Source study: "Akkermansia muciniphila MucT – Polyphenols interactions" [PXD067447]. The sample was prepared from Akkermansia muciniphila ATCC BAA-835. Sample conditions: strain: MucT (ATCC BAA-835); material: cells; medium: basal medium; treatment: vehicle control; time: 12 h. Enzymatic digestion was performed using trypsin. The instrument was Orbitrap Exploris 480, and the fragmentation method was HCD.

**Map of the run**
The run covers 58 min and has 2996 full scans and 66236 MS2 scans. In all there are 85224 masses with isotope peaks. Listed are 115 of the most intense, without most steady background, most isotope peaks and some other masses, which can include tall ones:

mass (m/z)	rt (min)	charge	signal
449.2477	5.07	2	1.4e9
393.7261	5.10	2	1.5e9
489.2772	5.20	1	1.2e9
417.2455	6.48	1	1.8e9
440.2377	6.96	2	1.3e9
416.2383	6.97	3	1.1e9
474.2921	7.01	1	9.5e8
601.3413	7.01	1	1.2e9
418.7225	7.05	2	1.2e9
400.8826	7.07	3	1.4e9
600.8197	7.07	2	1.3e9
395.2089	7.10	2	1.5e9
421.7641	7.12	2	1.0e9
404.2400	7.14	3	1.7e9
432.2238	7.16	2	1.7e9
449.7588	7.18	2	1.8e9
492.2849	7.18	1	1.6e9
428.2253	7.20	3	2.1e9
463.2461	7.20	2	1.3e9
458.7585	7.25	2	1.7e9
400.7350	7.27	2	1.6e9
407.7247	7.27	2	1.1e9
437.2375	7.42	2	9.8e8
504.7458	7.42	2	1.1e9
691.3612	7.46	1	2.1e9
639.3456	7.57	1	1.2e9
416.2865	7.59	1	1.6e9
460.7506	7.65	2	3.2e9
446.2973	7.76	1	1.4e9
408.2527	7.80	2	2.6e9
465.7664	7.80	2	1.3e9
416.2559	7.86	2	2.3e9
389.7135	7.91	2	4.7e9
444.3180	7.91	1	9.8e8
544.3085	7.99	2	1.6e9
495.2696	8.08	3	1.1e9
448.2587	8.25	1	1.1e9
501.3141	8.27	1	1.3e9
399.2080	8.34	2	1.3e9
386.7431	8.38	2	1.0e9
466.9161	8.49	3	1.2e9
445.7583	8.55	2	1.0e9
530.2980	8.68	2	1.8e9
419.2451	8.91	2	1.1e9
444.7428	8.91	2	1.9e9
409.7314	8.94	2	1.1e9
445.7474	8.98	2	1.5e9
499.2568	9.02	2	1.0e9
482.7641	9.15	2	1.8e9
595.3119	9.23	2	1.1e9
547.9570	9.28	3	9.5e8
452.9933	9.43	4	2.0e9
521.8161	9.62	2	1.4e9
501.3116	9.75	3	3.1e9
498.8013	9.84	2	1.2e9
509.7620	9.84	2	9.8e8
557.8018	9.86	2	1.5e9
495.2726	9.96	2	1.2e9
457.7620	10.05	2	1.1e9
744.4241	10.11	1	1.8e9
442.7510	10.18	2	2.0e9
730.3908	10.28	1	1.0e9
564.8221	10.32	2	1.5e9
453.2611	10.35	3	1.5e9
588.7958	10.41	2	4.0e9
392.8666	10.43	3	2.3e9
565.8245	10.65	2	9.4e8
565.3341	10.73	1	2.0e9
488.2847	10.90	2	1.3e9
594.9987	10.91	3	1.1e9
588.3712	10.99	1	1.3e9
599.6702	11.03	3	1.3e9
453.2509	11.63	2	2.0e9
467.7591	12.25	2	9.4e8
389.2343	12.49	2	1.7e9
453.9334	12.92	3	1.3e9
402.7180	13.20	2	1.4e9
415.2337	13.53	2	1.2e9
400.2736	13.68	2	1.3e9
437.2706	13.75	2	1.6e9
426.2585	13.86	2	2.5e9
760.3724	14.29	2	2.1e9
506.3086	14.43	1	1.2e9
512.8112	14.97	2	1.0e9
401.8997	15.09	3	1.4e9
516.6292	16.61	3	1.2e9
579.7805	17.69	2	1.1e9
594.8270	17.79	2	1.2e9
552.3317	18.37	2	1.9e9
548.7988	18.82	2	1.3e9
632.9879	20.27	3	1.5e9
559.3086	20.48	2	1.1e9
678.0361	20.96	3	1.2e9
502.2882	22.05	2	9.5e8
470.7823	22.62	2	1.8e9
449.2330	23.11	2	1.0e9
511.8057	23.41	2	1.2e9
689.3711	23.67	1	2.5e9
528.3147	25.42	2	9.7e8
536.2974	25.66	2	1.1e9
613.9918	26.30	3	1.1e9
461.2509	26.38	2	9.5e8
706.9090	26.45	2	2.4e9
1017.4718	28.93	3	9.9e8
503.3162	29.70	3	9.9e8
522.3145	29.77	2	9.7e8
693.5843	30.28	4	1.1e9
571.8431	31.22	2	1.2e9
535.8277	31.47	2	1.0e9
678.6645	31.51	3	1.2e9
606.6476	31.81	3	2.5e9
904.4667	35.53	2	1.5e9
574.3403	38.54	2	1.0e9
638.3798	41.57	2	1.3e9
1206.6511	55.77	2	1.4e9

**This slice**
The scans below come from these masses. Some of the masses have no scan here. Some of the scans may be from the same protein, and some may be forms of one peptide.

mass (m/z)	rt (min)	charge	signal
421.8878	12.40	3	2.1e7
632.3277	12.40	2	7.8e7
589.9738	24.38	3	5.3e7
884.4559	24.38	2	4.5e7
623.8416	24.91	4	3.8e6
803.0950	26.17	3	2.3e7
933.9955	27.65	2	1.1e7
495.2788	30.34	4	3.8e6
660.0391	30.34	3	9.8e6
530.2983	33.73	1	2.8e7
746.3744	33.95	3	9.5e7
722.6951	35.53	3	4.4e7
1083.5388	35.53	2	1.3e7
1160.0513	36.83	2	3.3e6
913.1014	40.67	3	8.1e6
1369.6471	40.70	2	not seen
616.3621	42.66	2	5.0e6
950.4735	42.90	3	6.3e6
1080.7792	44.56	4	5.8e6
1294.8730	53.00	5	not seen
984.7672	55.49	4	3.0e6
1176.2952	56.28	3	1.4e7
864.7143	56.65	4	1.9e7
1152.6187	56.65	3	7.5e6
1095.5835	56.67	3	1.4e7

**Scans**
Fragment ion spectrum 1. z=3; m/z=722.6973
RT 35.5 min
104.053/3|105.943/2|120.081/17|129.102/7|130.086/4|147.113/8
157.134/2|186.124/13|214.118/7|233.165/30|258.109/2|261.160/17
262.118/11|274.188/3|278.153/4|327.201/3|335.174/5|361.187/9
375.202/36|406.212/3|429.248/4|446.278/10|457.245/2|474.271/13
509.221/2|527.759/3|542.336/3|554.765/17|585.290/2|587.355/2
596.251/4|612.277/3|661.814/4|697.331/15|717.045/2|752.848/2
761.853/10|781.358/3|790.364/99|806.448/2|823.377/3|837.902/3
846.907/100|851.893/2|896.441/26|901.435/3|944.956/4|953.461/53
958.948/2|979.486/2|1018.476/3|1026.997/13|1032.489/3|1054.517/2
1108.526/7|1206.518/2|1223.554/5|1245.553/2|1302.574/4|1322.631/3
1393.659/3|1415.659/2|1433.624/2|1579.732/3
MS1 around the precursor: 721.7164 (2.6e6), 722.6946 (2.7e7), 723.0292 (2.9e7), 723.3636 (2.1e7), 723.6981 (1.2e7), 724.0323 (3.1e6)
Call: IFNVLGEAVDERGGLSCAGMK
How sure: high
From: ATP synthase subunit beta (atpD, B2UNX4)
Annotation:
104.053: Imm-M
120.081: Imm-F
129.102: y1-18
130.086: y1-17
147.113: y1
186.124: internal NV-28
214.118: internal NV
233.165: a2
258.109: internal GEA
261.160: b2
262.118: internal FN
278.153: y2
327.201: internal NVL
335.174: y3
361.187: internal FNV
375.202: b3
406.212: y4
446.278: a4
457.245: b4-17
474.271: b4
509.221: y5
554.765: y11^2
587.355: b5
596.251: y6
612.277: y12^2
661.814: y13^2
697.331: y14^2
752.848: y15-18^2
761.853: y15^2
781.358: y16-18^2
790.364: y16^2
823.377: y9
837.902: y17-18^2
846.907: y17^2
896.441: y18^2
944.956: b19^2
953.461: y19^2
979.486: y10
1018.476: y20-17^2
1026.997: y20^2
1108.526: y11
1206.518: y12-17
1223.554: y12
1322.631: y13
1393.659: y14
1579.732: y16

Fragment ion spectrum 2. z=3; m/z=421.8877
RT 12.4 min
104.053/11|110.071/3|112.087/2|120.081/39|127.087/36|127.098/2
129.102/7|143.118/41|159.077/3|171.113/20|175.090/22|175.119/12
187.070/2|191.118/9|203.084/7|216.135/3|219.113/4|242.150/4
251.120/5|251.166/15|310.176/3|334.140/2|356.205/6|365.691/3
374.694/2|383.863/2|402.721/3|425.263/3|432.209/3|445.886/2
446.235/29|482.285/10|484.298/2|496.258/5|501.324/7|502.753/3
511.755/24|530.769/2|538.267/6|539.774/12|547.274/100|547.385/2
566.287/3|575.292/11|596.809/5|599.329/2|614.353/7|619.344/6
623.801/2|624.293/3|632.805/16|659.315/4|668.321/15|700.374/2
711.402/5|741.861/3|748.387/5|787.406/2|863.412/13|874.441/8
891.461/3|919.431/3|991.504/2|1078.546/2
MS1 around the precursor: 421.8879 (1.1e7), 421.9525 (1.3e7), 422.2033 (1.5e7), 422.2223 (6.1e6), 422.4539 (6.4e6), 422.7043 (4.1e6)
Call: AVAMSSTDGLRR
How sure: high
From: ATP synthase subunit beta (atpD, B2UNX4)
Annotation:
104.053: Imm-M
112.087: Imm-R-17
143.118: a2
171.113: b2
175.119: y1
242.150: b3
251.166: y4^2
402.721: y7^2
446.235: y8^2
484.298: y4-17
501.324: y4
502.753: y9-18^2
511.755: y9^2
538.267: y10-18^2
547.274: y10^2
596.809: y11^2
599.329: y5-17
700.374: y6-17
787.406: y7-17
874.441: y8-17
891.461: y8
Probably mixed in: AMFADASKDEHGHLR, charge 4, m/z 421.95; its peaks: b2 203.084, y3 425.263, y4 482.285, y5 619.344, y6 748.387, y7 863.412, y8 991.504

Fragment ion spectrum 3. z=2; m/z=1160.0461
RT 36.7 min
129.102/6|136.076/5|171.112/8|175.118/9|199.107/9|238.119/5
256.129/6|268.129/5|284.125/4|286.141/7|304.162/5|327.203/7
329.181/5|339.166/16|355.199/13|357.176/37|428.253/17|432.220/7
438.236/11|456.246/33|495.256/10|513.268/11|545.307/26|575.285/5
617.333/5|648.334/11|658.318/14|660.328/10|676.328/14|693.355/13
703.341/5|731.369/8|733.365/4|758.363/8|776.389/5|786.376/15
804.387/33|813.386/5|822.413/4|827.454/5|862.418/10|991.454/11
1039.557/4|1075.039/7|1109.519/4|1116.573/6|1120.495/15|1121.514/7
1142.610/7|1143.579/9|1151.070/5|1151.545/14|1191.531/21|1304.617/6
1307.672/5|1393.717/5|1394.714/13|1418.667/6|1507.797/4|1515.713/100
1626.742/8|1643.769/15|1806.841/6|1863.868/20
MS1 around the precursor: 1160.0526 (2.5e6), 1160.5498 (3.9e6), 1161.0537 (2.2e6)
Call: TPSAVGYQPNLAEEMADLQER
How sure: high
From: ATP synthase subunit beta (atpD, B2UNX4)
Annotation:
136.076: Imm-Y
171.112: a2
175.118: y1
199.107: b2
238.119: internal PSA-18
256.129: internal PSA
268.129: b3-18
286.141: b3
304.162: y2
329.181: a4
339.166: b4-18
355.199: internal PSAV
357.176: b4
428.253: a5
432.220: y3
438.236: b5-18
456.246: b5
495.256: b6-18
513.268: b6
545.307: y4
575.285: internal PSAVGY
648.334: a7
658.318: b7-18
660.328: y5
676.328: b7
731.369: y6
758.363: y13^2
776.389: a8
786.376: b8-18
804.387: b8
813.386: y14-18^2
862.418: y7
991.454: y8
1109.519: y20^2
1120.495: y9
1151.545: prec-17^2
1191.531: y10
1304.617: y11
1418.667: y12
1515.713: y13
1626.742: y14-17
1643.769: y14
1806.841: y15
1863.868: y16

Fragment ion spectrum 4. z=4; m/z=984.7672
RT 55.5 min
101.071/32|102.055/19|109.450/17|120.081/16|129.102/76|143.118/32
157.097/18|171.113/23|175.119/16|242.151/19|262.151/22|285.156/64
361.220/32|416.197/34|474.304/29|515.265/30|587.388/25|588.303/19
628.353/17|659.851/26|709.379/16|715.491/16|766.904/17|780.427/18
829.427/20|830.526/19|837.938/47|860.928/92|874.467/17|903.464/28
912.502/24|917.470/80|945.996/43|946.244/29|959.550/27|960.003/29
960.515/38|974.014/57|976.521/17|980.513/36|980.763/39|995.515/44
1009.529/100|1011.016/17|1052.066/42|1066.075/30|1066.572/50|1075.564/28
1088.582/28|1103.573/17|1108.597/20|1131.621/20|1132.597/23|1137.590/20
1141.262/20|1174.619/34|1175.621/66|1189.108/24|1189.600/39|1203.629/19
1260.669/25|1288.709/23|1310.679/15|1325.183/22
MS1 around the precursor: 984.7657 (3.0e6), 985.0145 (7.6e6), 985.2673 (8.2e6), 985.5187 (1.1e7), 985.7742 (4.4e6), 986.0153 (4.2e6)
Call: GVQMVLQRYKDLQDMIAILGMDELSEEDKLIVSR
How sure: high
From: ATP synthase subunit beta (atpD, B2UNX4)
Annotation:
101.071: Imm-Q
102.055: Imm-E
129.102: a2
143.118: internal LG-28
157.097: b2
171.113: internal LG
175.119: y1
242.151: internal LQ
262.151: y2
285.156: b3
361.220: y3
416.197: b4
474.304: y4
515.265: b5
587.388: y5
628.353: b6
659.851: b11^2
709.379: y12^2
715.491: y6
766.904: y13^2
780.427: b13^2
829.427: b14-17^2
830.526: y7
837.938: b14^2
860.928: y15^2
903.464: b15^2
912.502: b8
917.470: y16^2
959.550: y8
960.003: b16^2
974.014: y17^2
980.513: prec-17^4
980.763: prec-17^4 13C
995.515: b17^2
1009.529: y18^2
1052.066: b18^2
1066.075: y19^2
1066.572: y19^2 13C
1075.564: b9
1088.582: y9
1103.573: y28^3
1108.597: b19^2
1141.262: y29^3
1175.621: y10
1189.108: y21^2
1189.600: y21^2 13C
1260.669: y32^3
1288.709: y11

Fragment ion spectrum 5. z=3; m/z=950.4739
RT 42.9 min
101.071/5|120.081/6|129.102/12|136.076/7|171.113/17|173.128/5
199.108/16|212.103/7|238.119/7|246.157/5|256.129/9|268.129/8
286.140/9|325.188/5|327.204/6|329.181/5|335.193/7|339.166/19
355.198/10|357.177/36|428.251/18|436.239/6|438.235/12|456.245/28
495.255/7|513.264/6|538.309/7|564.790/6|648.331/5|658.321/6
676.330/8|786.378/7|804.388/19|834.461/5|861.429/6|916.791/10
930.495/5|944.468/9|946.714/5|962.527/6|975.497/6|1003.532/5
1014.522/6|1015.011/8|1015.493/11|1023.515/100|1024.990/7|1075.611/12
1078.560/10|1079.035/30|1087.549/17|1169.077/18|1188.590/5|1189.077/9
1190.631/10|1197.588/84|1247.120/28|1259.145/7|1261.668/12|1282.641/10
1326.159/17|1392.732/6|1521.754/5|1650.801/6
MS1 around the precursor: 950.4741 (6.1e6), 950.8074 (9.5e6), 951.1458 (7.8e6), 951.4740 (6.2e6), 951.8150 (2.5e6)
Compared with scan 3, this peptide measures about 530.32 Da heavier. The peaks in common include that scan's b2, b3, b4, b5, b6, b7 and b8. Shifted by that mass: that scan's y3 to 962.527 (y8 here), y4 to 1075.611 (y9 here), y5 to 1190.631 (y10 here), y6 to 1261.668 (y11 here), y7 to 1392.732 (y12 here).
Call: TPSAVGYQPNLAEEMADLQERITSTK
How sure: high
From: ATP synthase subunit beta (atpD, B2UNX4)
Annotation:
101.071: Imm-Q
129.102: y1-18
136.076: Imm-Y
171.113: a2
199.108: b2
212.103: internal PN
238.119: internal PSA-18
256.129: internal PSA
268.129: b3-18
286.140: b3
325.188: internal PNL
329.181: a4
335.193: y3
339.166: b4-18
355.198: internal PSAV
357.177: b4
428.251: a5
436.239: y4
438.235: b5-18
456.245: b5
495.255: b6-18
513.264: b6
538.309: y9^2
648.331: a7
658.321: b7-18
676.330: b7
786.378: b8-18
804.388: b8
834.461: y7
861.429: y15^2
916.791: y25^3
944.468: prec-18^3
962.527: y8
1014.522: y18-18^2
1015.011: y18-17^2
1015.493: b10
1023.515: y18^2
1075.611: y9
1079.035: y19-17^2
1087.549: y19^2
1169.077: y20^2
1188.590: y21-18^2
1189.077: y21-17^2
1190.631: y10
1197.588: y21^2
1247.120: y22^2
1261.668: y11
1282.641: y23^2
1326.159: y24^2
1392.732: y12
1521.754: y13
1650.801: y14

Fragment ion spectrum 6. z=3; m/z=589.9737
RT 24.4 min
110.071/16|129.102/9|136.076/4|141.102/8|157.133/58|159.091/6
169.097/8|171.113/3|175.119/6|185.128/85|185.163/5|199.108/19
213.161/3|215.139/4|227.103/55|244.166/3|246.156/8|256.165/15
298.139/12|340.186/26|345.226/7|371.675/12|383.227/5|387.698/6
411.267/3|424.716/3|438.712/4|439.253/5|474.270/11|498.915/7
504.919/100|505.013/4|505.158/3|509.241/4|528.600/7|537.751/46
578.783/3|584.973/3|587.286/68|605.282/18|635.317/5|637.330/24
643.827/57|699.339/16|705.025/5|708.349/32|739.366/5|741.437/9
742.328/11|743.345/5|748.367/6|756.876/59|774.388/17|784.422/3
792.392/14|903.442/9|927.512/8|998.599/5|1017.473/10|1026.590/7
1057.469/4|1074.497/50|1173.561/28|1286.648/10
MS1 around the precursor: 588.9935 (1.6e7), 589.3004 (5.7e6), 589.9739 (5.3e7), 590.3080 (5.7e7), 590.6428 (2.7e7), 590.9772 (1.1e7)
Call: ALAPEIVGNEHYEVAR
How sure: high
From: ATP synthase subunit beta (atpD, B2UNX4)
Annotation:
110.071: Imm-H
136.076: Imm-Y
141.102: internal AP-28
157.133: a2
169.097: internal AP
171.113: internal VA
175.119: y1
185.128: b2
185.163: internal IV-28
199.108: internal PE-28
213.161: internal IV
227.103: internal PE
246.156: y2
256.165: b3
298.139: internal APE
340.186: internal PEI
345.226: y3
387.698: y6^2
439.253: internal PEIV
474.270: y4
504.919: y13^3
509.241: y8^2
528.600: y14^3
537.751: y9^2
587.286: y10^2
635.317: y11-17^2
637.330: y5
643.827: y11^2
699.339: y12-18^2
708.349: y12^2
748.367: y13-17^2
756.876: y13^2
774.388: y6
792.392: y14^2
1017.473: y8
1057.469: y9-17
1074.497: y9
1173.561: y10
1286.648: y11

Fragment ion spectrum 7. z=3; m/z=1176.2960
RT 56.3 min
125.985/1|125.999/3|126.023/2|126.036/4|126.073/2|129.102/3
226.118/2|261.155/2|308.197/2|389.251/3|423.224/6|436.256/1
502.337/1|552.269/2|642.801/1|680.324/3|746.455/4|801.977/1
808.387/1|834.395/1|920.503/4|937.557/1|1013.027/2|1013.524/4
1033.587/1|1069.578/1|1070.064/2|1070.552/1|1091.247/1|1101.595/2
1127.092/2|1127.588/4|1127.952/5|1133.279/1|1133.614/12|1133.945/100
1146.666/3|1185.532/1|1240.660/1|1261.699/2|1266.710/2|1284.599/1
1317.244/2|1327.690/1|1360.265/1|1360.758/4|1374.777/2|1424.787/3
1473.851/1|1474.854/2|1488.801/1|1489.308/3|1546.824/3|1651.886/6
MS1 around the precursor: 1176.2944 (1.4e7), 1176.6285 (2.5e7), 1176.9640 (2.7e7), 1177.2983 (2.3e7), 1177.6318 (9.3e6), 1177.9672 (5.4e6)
Call: GAPPLDEQSTSTEVLETGIKVIDLIC[+71.0371]PFLKGGK
How sure: low
From: ATP synthase subunit beta (atpD, B2UNX4), if the peptide is right
Annotation:
129.102: y1-18
226.118: b3
261.155: y3
389.251: y4
436.256: b5
502.337: y5
680.324: b7
746.455: y7
808.387: b8
920.503: y8
1033.587: y9
1133.614: y31^3
1146.666: y10
1261.699: y11
1374.777: y12
1473.851: y13
1474.854: y13 13C
1488.801: y27^2
1489.308: y27^2 13C

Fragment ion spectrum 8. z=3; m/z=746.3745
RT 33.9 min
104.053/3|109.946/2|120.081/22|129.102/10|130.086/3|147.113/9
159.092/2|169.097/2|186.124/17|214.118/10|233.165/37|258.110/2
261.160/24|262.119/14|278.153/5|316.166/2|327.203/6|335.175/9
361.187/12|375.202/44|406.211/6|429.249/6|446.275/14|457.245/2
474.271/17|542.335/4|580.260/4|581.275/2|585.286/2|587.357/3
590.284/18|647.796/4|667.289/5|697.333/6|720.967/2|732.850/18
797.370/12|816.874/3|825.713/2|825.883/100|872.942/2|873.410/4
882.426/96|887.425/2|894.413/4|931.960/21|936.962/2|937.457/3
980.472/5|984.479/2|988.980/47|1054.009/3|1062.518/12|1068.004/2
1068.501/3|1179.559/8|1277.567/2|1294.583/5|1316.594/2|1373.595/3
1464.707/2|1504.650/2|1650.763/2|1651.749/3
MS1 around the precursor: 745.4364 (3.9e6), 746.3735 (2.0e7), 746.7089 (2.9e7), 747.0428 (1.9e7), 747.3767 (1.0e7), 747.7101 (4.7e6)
Against scan 1, this peptide measures about 71.03 Da heavier. The peaks in common include that scan's b2, b3, b4, b5, y1, y2, y3 and y4. Shifted by that mass, divided by the ion's charge: scan 1's y5 to 580.260, y6 to 667.289, y9 to 894.413, y11 to 1179.559, y11^2 to 590.284.
Call: IFNVLGEAVDERGGLSC[+71.0371]AGMK
How sure: fairly high
From: ATP synthase subunit beta (atpD, B2UNX4)
Annotation:
104.053: Imm-M
120.081: Imm-F
129.102: y1-18
130.086: y1-17
147.113: y1
186.124: internal NV-28
214.118: internal NV
233.165: a2
258.110: internal GEA
261.160: b2
262.119: internal FN
278.153: y2
327.203: internal NVL
335.175: y3
361.187: internal FNV
375.202: b3
406.211: y4
446.275: a4
457.245: b4-17
474.271: b4
580.260: y5
581.275: y11-18^2
587.357: b5
590.284: y11^2
647.796: y12^2
667.289: y6
697.333: y13^2
732.850: y14^2
797.370: y15^2
816.874: y16-18^2
825.883: y16^2
882.426: y17^2
894.413: y9
931.960: y18^2
988.980: y19^2
1054.009: y20-17^2
1062.518: y20^2
1179.559: y11
1277.567: y12-17
1294.583: y12
1464.707: y14
1650.763: y16

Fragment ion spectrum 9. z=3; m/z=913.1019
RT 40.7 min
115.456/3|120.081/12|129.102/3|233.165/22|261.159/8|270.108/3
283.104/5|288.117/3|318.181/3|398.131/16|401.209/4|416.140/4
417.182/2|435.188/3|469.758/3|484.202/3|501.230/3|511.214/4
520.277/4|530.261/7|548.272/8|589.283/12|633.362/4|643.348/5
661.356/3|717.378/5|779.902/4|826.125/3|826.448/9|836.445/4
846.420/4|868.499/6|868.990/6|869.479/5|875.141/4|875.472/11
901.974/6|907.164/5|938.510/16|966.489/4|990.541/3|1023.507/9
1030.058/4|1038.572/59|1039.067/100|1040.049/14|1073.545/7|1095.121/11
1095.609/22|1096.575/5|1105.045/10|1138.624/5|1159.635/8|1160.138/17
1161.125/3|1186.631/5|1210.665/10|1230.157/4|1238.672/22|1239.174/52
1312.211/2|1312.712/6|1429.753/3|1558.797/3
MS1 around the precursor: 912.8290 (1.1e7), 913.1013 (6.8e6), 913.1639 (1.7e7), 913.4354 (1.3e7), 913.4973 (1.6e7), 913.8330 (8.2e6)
Call: EGNDLYNEMIESGVINLEKPEESK
How sure: high
From: ATP synthase subunit beta (atpD, B2UNX4)
Annotation:
129.102: y1-18
283.104: b3-18
398.131: b4-18
416.140: b4
511.214: b5-18
589.283: y5
643.348: y11^2
717.378: y6
779.902: y14^2
836.445: y15^2
846.420: y7
966.489: y17^2
1023.507: y18^2
1073.545: y9
1105.045: y19^2
1186.631: y10
1429.753: y13
1558.797: y14
Probably mixed in: LFGTEIPNEKRIEASLPYIYGIGR, charge 3, m/z 912.83; its peaks: b2 261.159, b3 318.181, b5 548.272, b6 661.356, y8 938.510, y10 1138.624

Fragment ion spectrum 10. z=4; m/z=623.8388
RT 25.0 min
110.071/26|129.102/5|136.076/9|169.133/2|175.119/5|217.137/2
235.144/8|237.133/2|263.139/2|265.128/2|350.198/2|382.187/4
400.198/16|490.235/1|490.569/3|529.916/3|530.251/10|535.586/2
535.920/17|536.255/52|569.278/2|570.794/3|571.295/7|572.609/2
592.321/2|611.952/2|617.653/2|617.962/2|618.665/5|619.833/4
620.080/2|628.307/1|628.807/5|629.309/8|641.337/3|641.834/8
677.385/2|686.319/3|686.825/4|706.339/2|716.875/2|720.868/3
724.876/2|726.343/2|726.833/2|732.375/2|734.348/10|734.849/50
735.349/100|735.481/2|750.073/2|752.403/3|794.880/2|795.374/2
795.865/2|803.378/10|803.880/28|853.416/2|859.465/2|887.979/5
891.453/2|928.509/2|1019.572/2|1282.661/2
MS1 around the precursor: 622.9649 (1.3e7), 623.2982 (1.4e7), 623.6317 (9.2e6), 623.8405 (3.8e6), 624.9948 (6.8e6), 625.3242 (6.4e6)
Call: RGMPVRDTGRPIEVPVGQCVLGR
How sure: low
From: ATP synthase subunit beta (atpD, B2UNX4), if the peptide is right
Annotation:
175.119: y1
724.876: b13-17^2
732.375: y7
928.509: y9

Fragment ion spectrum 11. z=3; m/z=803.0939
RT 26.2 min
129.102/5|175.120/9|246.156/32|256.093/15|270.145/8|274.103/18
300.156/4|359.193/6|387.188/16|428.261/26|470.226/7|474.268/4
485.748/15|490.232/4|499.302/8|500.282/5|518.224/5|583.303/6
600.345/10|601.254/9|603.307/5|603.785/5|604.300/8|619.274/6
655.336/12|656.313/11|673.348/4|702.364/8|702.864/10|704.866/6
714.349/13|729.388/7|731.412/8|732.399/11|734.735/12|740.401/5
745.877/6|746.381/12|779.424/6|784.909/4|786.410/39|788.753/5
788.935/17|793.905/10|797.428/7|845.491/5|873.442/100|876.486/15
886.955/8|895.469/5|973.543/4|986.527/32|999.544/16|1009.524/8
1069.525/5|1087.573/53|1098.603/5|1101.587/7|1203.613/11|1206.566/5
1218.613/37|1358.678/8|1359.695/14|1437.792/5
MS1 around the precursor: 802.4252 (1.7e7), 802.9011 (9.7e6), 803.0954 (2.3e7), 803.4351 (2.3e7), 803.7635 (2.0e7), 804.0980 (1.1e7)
Call: GMPVRDTGRPIEVPVGQC[+71.0371]VLGR
How sure: very low
From: ATP synthase subunit beta (atpD, B2UNX4), if the peptide is right
Annotation:
175.120: y1
485.748: b9^2
500.282: y9^2
655.336: b12^2
656.313: b6
704.866: b13^2
788.935: y14-17^2
797.428: prec-17^3
876.486: y16^2
886.955: b17-17^2
895.469: b17^2
999.544: y9
1098.603: y10
1101.587: y20-17^2
1437.792: y13

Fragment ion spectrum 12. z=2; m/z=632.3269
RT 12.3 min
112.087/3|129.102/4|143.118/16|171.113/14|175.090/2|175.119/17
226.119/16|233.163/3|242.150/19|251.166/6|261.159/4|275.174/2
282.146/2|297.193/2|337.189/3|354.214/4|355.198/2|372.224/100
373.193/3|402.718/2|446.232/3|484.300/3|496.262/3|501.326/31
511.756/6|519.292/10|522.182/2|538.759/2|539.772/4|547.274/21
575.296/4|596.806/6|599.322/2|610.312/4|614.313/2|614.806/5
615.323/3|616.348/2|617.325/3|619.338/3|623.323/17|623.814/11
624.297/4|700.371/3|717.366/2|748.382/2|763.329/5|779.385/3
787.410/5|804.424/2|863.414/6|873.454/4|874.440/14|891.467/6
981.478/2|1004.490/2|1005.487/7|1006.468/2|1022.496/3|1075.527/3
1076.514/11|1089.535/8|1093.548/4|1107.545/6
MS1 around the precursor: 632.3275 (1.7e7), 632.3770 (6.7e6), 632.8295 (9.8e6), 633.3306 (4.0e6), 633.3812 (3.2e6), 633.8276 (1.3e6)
Same neutral mass as scan 2, at another charge and at about the same time. The peaks in common include that scan's y1, y4, y7^2, y8, y8^2, y9^2, y10^2 and y11^2.
Call: AVAMSSTDGLRR
How sure: high
From: ATP synthase subunit beta (atpD, B2UNX4)
Annotation:
112.087: Imm-R-17
143.118: a2
171.113: b2
175.119: y1
242.150: b3
373.193: b4
402.718: y7^2
446.232: y8^2
484.300: y4-17
501.326: y4
511.756: y9^2
538.759: y10-17^2
547.274: y10^2
596.806: y11^2
599.322: y5-17
616.348: y5
623.323: prec-18^2
623.814: prec-17^2
700.371: y6-17
763.329: b8
787.410: y7-17
804.424: y7
873.454: y8-18
874.440: y8-17
891.467: y8
1004.490: y9-18
1005.487: y9-17
1022.496: y9
1075.527: y10-18
1076.514: y10-17
1089.535: b11
1093.548: y10

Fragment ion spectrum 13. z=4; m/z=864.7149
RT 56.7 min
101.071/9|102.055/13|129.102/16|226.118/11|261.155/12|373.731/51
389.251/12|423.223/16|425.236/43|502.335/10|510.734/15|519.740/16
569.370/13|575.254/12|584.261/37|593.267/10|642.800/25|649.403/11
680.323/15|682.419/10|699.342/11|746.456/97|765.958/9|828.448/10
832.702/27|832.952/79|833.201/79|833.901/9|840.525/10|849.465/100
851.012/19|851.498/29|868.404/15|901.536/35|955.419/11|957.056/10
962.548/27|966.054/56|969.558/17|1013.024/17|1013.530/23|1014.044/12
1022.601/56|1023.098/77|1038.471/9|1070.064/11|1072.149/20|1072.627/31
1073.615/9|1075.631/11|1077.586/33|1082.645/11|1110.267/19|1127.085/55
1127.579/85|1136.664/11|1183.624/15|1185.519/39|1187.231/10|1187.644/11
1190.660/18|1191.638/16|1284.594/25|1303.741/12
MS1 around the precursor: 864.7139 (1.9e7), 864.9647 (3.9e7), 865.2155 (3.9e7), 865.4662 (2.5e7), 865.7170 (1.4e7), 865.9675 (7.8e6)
Call: GAPPLDEQSTSTEVLETGIKVIDLICPFLKGGK
How sure: high
From: ATP synthase subunit beta (atpD, B2UNX4)
Annotation:
101.071: a2
102.055: Imm-E
129.102: y1-18
226.118: b3
261.155: y3
373.731: y7^2
389.251: y4
423.223: internal PPLD
425.236: y8^2
502.335: y5
649.403: y6
680.323: b7
746.456: y7
765.958: y14^2
832.702: y31^4
832.952: y31^4 13C
833.201: y31^4 13C2
849.465: y8
851.012: y16^2
901.536: y17^2
957.056: y18-18^2
962.548: y9
966.054: y18^2
1022.601: y19^2
1023.098: y19^2 13C
1075.631: y10
1077.586: y30^3
1190.660: y11
1303.741: y12

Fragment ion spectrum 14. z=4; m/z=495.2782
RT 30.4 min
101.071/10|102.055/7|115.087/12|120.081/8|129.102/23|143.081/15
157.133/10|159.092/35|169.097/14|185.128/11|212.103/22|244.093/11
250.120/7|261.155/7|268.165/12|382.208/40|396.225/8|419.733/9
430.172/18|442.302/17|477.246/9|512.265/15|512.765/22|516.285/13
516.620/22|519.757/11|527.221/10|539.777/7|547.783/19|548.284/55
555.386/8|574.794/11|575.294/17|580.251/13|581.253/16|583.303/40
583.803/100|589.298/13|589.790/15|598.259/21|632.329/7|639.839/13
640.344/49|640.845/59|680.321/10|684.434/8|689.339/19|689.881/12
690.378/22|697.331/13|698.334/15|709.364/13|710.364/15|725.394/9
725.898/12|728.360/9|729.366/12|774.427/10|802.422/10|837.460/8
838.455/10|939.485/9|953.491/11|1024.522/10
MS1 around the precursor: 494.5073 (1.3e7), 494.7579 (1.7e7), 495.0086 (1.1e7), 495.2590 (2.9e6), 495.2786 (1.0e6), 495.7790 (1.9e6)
Call: KTLVLEVQQHIGDGWVR
How sure: fairly high
From: ATP synthase subunit beta (atpD, B2UNX4)
Annotation:
101.071: Imm-Q
102.055: Imm-E
159.092: Imm-W
442.302: b4
555.386: b5
589.298: y10-18^2
589.790: y10-17^2
684.434: b6
689.339: y6
802.422: y7
939.485: y8
Probably mixed in: QDWPAVIAAADKYRENK, charge 4, m/z 494.51; its peaks: b2 244.093, y2 261.155, b3 430.172, b5 598.259, b6 697.331, y5 709.364, y6 837.460

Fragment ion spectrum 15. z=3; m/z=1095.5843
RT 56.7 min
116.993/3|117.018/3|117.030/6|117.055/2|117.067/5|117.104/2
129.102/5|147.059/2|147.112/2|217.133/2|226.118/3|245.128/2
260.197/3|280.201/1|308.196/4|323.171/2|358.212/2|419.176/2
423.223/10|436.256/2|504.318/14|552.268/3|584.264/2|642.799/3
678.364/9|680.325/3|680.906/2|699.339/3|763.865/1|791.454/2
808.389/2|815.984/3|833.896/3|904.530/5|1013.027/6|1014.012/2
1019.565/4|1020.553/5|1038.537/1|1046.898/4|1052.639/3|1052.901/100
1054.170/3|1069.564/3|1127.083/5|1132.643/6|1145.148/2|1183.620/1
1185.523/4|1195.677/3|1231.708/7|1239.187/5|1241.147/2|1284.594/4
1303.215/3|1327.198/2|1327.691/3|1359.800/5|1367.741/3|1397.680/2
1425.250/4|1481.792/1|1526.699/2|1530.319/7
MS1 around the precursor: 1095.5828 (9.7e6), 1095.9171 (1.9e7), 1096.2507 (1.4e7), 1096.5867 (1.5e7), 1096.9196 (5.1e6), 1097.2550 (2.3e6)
Compared with scan 13, this peptide measures about 171.10 Da lighter. Recurring here: that scan's b3 and b7. Moved by the same mass: that scan's y8 to 678.364 (y5 here), y9 to 791.454 (y6 here), y10 to 904.530 (y7 here), y11 to 1019.565 (y8 here), y12 to 1132.643 (y9 here).
Call: GAPPLDEQSTSTEVLETGIKVIDLIC[+71.0371]PFLK
How sure: fairly high
From: ATP synthase subunit beta (atpD, B2UNX4)
Annotation:
129.102: y1-18
147.112: y1
226.118: b3
260.197: y2
308.196: internal PPL
323.171: b4
358.212: internal PFL
419.176: internal C[+71.0371]PF
423.223: internal PPLD
436.256: b5
504.318: y4
552.268: internal PPLDE
678.364: y5
680.325: b7
791.454: y6
808.389: b8
815.984: y14^2
904.530: y7
1019.565: y8
1020.553: y27^3
1052.901: y28^3
1132.643: y9
1145.148: y20^2
1195.677: y21^2
1231.708: y10
1239.187: y22^2
1303.215: y23^2
1359.800: y11
1367.741: y24^2
1425.250: y25^2
1481.792: y26^2
1530.319: y27^2

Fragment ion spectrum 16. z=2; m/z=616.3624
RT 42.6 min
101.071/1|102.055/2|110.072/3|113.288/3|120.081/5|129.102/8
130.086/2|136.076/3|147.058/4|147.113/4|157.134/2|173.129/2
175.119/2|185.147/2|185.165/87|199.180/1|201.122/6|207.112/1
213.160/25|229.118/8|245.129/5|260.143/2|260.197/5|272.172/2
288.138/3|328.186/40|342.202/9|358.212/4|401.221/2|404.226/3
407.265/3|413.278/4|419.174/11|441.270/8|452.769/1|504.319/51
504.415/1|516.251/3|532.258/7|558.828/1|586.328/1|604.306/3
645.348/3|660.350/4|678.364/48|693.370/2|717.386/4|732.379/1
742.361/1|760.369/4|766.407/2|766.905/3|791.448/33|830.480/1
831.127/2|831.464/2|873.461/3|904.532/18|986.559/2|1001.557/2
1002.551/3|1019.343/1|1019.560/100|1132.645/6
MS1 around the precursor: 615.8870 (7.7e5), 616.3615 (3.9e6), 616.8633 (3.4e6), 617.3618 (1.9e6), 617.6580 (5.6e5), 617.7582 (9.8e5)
Compared with scan 15, the neutral mass is about 2053.02 Da lighter. Shared peaks include that scan's y1, y2, y4, y5, y6, y7, y8 and y9.
Call: VIDLIC[+71.0371]PFLK
How sure: fairly high
From: ATP synthase subunit beta (atpD, B2UNX4)
Annotation:
120.081: Imm-F
129.102: y1-18
130.086: y1-17
147.113: y1
185.165: a2
201.122: internal ID-28
213.160: b2
229.118: internal ID
245.129: internal PF
260.143: internal IC[+71.0371]-28
260.197: y2
288.138: internal IC[+71.0371]
328.186: b3
342.202: internal IDL
358.212: internal PFL
401.221: internal LIC[+71.0371]
407.265: y3
413.278: a4
419.174: internal C[+71.0371]PF
441.270: b4
452.769: y7^2
504.319: y4
516.251: internal DLIC[+71.0371]
532.258: internal IC[+71.0371]PF
678.364: y5
791.448: y6
904.532: y7
1001.557: y8-18
1002.551: y8-18 13C
1019.560: y8
1132.645: y9

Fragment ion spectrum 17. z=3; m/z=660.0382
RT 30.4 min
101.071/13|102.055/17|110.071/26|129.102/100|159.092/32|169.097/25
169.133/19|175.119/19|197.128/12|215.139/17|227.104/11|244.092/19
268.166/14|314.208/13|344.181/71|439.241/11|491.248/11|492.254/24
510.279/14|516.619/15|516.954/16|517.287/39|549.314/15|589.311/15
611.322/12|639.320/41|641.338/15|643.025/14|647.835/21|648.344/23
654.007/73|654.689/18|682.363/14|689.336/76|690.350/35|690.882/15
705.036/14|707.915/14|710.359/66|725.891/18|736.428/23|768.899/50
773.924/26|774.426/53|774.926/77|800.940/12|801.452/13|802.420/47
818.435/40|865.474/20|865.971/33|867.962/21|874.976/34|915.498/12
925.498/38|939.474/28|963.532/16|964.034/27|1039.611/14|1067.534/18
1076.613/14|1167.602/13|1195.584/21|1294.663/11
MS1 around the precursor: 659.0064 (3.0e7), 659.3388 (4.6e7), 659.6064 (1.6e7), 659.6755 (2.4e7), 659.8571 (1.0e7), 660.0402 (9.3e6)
The same neutral mass as scan 14, in a different charge state and at about the same time. Shared peaks include that scan's y6, y7 and y8.
Call: KTLVLEVQQHIGDGWVR
How sure: fairly high
From: ATP synthase subunit beta (atpD, B2UNX4)
Annotation:
101.071: Imm-Q
102.055: Imm-E
110.071: Imm-H
159.092: Imm-W
175.119: y1
314.208: internal TLV
517.287: y4
639.320: y11-17^2
647.835: y11^2
689.336: y6
768.899: y13^2
802.420: y7
818.435: y14^2
865.971: y15-18^2
874.976: y15^2
925.498: y16^2
939.474: y8
1039.611: b9
1067.534: y9
1195.584: y10
1294.663: y11
Probably mixed in: RGPQAEAPVEEGPQLAEKVVFINR, charge 4, m/z 659.36; its peaks: b4 439.241, b5 510.279, y4 549.314, b7 710.359

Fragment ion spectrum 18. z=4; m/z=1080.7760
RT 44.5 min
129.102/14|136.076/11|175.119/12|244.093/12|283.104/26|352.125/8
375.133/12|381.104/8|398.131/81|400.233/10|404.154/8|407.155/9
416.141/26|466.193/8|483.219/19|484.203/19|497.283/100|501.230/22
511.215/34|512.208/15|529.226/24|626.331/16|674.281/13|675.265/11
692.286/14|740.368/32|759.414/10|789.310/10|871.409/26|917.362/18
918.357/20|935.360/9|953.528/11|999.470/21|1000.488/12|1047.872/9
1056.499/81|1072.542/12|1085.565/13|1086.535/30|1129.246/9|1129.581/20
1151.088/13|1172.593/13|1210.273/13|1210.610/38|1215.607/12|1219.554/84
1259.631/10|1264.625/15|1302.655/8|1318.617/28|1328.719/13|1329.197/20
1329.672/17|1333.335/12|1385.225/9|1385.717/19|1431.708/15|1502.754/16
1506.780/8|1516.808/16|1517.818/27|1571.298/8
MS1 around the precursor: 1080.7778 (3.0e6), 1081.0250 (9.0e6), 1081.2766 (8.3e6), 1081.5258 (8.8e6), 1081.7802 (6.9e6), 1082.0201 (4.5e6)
Call: EGNDLYNEMIESGVINLEKPEESKVALVYGQMNEPPGAR
How sure: high
From: ATP synthase subunit beta (atpD, B2UNX4)
Annotation:
136.076: Imm-Y
175.119: y1
244.093: internal NE
283.104: b3-18
375.133: internal NEM
398.131: b4-18
400.233: y4
407.155: internal YNE
416.141: b4
497.283: y5
501.230: a5
511.215: b5-18
529.226: b5
626.331: y6
674.281: b6-18
675.265: b6-17
692.286: b6
740.368: y7
789.310: b7-17
871.409: y8
917.362: b8-18
918.357: b8-17
999.470: y9
1047.872: y29^3
1056.499: y10
1085.565: y30^3
1086.535: y20^2
1129.246: y31^3
1129.581: y31^3 13C
1210.273: y33^3
1210.610: y33^3 13C
1219.554: y11
1264.625: y34^3
1318.617: y12
1385.225: y25^2
1385.717: y25^2 13C
1431.708: y13
1502.754: y14
1506.780: y28^2
1571.298: y29^2

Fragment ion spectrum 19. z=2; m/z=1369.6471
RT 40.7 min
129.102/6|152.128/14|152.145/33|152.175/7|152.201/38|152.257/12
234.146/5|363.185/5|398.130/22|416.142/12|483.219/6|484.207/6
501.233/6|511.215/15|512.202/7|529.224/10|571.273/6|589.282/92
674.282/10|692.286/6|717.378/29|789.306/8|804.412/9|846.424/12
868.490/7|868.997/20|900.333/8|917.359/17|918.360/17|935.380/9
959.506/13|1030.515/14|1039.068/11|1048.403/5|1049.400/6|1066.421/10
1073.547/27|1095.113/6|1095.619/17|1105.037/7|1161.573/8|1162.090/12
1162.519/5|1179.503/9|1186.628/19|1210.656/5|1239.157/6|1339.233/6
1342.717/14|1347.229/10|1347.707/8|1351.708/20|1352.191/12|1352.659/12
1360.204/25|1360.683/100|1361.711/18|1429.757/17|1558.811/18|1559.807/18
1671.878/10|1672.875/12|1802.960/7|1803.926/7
Call: EGNDLYNEMIESGVINLEKPEESK at M+1
How sure: high
From: ATP synthase subunit beta (atpD, B2UNX4)
Annotation:
129.102: y1-18
234.146: y2
363.185: y3
398.130: b4-18
416.142: b4
501.233: a5
511.215: b5-18
512.202: b5-17
529.224: b5
571.273: y5-18
589.282: y5
674.282: b6-18
692.286: b6
717.378: y6
789.306: b7-17
846.424: y7
917.359: b8-18
918.360: b8-17
935.380: b8
959.506: y8
1048.403: b9-18
1049.400: b9-17
1066.421: b9
1073.547: y9
1105.037: y19^2
1161.573: y20^2
1179.503: b10
1186.628: y10
1342.717: y12
1429.757: y13
1558.811: y14
1559.807: y14 13C
1671.878: y15
1672.875: y15 13C

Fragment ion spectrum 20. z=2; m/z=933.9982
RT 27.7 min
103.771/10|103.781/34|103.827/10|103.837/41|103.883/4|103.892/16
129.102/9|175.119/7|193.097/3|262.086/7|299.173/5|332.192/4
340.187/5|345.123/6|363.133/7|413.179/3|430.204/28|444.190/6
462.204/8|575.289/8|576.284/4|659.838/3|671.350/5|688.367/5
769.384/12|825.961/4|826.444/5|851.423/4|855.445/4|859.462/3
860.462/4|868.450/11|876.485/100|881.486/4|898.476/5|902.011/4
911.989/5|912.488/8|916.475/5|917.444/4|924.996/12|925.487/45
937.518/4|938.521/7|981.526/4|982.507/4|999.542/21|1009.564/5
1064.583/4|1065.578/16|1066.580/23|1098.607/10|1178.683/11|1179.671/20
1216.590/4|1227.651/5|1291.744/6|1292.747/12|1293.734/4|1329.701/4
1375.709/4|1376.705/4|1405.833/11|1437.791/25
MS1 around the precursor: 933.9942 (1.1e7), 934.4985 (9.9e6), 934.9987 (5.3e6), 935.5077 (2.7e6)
Call: DTGRPIEVPVGQC[+71.0371]VLGR
How sure: medium
From: ATP synthase subunit beta (atpD, B2UNX4), if the peptide is right
Annotation:
175.119: y1
340.187: internal PIE
413.179: b4-17
430.204: b4
769.384: b7
825.961: y15^2
851.423: b8-17
868.450: b8
876.485: y16^2
924.996: prec-18^2
925.487: prec-17^2
982.507: y9-17
999.542: y9
1064.583: b10
1098.607: y10
1227.651: y11
1437.791: y13

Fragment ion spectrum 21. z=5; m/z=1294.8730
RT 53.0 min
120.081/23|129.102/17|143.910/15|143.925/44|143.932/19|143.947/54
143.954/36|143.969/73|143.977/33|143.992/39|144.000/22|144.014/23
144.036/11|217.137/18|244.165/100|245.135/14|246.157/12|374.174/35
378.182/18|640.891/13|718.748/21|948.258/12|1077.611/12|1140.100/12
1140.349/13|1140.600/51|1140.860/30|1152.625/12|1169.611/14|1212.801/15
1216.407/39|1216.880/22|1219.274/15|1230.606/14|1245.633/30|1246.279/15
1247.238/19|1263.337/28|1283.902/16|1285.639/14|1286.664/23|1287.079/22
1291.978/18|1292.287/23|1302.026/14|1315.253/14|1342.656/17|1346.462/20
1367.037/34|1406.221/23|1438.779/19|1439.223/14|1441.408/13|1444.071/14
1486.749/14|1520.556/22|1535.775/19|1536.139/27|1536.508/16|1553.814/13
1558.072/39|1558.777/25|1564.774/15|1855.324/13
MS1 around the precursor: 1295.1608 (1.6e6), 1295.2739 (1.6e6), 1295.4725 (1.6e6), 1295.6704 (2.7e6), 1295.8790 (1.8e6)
Call: no reliable match

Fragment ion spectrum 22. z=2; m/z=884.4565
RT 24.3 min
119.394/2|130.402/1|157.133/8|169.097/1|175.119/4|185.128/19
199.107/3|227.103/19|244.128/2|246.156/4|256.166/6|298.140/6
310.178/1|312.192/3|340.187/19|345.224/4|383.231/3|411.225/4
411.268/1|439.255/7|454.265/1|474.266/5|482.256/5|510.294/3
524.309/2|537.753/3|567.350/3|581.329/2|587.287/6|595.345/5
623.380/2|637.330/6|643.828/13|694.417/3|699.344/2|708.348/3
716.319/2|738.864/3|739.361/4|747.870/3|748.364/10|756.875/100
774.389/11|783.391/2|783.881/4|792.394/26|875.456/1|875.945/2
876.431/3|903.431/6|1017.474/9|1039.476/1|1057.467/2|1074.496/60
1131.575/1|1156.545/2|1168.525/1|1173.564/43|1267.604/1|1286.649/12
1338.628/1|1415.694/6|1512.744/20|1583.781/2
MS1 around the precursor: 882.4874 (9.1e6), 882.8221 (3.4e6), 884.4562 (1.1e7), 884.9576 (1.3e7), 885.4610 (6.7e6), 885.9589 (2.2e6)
Same neutral mass as scan 6, in a different charge state and at about the same time. Shared peaks include scan 6's y9^2, y10, y10^2, y11, y11^2, y12^2, y13^2 and y14^2.
Call: ALAPEIVGNEHYEVAR
How sure: high
From: ATP synthase subunit beta (atpD, B2UNX4)
Annotation:
157.133: a2
169.097: internal AP
175.119: y1
185.128: b2
199.107: internal PE-28
227.103: internal PE
246.156: y2
256.166: b3
298.140: internal APE
340.187: internal PEI
345.224: y3
411.225: internal LAPE
439.255: internal PEIV
454.265: a5
474.266: y4
482.256: b5
537.753: y9^2
567.350: a6
587.287: y10^2
595.345: b6
637.330: y5
643.828: y11^2
694.417: b7
699.344: y12-18^2
708.348: y12^2
747.870: y13-18^2
748.364: y13-17^2
756.875: y13^2
774.389: y6
783.391: y14-18^2
783.881: y14-17^2
792.394: y14^2
875.456: prec-18^2
875.945: prec-17^2
903.431: y7
1017.474: y8
1057.467: y9-17
1074.496: y9
1131.575: b11
1156.545: y10-17
1173.564: y10
1286.649: y11
1415.694: y12
1512.744: y13
1583.781: y14

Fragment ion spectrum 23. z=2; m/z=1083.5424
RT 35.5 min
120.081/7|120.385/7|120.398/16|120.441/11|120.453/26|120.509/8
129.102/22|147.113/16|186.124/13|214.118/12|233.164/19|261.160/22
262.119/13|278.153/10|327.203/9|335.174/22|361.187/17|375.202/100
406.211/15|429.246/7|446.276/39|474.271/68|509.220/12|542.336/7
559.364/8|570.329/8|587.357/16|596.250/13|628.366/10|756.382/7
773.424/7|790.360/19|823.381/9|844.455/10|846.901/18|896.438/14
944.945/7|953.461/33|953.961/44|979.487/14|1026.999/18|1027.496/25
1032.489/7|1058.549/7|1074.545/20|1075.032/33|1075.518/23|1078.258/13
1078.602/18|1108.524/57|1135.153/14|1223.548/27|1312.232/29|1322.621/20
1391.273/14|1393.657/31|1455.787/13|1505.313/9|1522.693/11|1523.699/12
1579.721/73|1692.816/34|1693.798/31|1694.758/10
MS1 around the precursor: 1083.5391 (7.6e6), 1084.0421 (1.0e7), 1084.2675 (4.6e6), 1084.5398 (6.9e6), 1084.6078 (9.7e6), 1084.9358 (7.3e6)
The same neutral mass as scan 1, in a different charge state and at about the same time. Shared peaks include that scan's y13, y14, y16, y16^2, y17^2, y18^2, y19^2 and y20^2.
Call: IFNVLGEAVDERGGLSCAGMK
How sure: high
From: ATP synthase subunit beta (atpD, B2UNX4)
Annotation:
120.081: Imm-F
129.102: y1-18
147.113: y1
186.124: internal NV-28
214.118: internal NV
233.164: a2
261.160: b2
262.119: internal FN
278.153: y2
327.203: internal NVL
335.174: y3
361.187: internal FNV
375.202: b3
406.211: y4
446.276: a4
474.271: b4
509.220: y5
570.329: b5-17
587.357: b5
596.250: y6
773.424: b7
790.360: y16^2
823.381: y9
844.455: b8
846.901: y17^2
896.438: y18^2
944.945: y19-17^2
953.461: y19^2
953.961: y19^2 13C
979.487: y10
1026.999: y20^2
1027.496: y20^2 13C
1058.549: b10
1075.032: prec-17^2
1108.524: y11
1223.548: y12
1322.621: y13
1393.657: y14
1522.693: y15
1523.699: y15 13C
1579.721: y16
1692.816: y17

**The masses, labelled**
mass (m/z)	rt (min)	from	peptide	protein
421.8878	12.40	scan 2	AVAMSSTDGLRR	atpD
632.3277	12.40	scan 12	AVAMSSTDGLRR	atpD
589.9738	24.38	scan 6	ALAPEIVGNEHYEVAR	atpD
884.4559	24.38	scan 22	ALAPEIVGNEHYEVAR	atpD
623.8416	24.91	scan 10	RGMPVRDTGRPIEVPVGQCVLGR (uncertain)	atpD, if the peptide is right
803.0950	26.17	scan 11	GMPVRDTGRPIEVPVGQC[+71.0371]VLGR (only a guess)	atpD, if the peptide is right
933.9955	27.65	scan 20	DTGRPIEVPVGQC[+71.0371]VLGR (uncertain)	atpD, if the peptide is right
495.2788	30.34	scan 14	KTLVLEVQQHIGDGWVR	atpD
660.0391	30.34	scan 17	KTLVLEVQQHIGDGWVR	atpD
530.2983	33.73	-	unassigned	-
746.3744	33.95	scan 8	IFNVLGEAVDERGGLSC[+71.0371]AGMK	atpD
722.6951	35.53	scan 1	IFNVLGEAVDERGGLSCAGMK	atpD
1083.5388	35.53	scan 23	IFNVLGEAVDERGGLSCAGMK	atpD
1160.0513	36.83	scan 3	TPSAVGYQPNLAEEMADLQER	atpD
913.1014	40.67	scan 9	EGNDLYNEMIESGVINLEKPEESK	atpD
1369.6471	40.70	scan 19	EGNDLYNEMIESGVINLEKPEESK at M+1	atpD
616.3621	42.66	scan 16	VIDLIC[+71.0371]PFLK	atpD
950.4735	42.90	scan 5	TPSAVGYQPNLAEEMADLQERITSTK	atpD
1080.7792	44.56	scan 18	EGNDLYNEMIESGVINLEKPEESKVALVYGQMNEPPGAR	atpD
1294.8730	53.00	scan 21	unassigned	-
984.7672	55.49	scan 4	GVQMVLQRYKDLQDMIAILGMDELSEEDKLIVSR	atpD
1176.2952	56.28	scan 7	GAPPLDEQSTSTEVLETGIKVIDLIC[+71.0371]PFLKGGK (only a guess)	atpD, if the peptide is right
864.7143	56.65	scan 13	GAPPLDEQSTSTEVLETGIKVIDLICPFLKGGK	atpD
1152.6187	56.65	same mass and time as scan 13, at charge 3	GAPPLDEQSTSTEVLETGIKVIDLICPFLKGGK	atpD
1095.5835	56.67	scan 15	GAPPLDEQSTSTEVLETGIKVIDLIC[+71.0371]PFLK	atpD

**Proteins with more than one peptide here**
- Scans 1, 2, 3, 4, 5, 6, 8, 9, 12, 13, 14, 15, 16, 17, 18, 19, 22 and 23: 12 peptides of ATP synthase subunit beta (atpD, B2UNX4). These scans cover residues 44-72, 95-115, 120-152, 193-231, 277-302 and 359-408 of its 473 residues. Scans 7, 10, 11 and 20 may belong here too.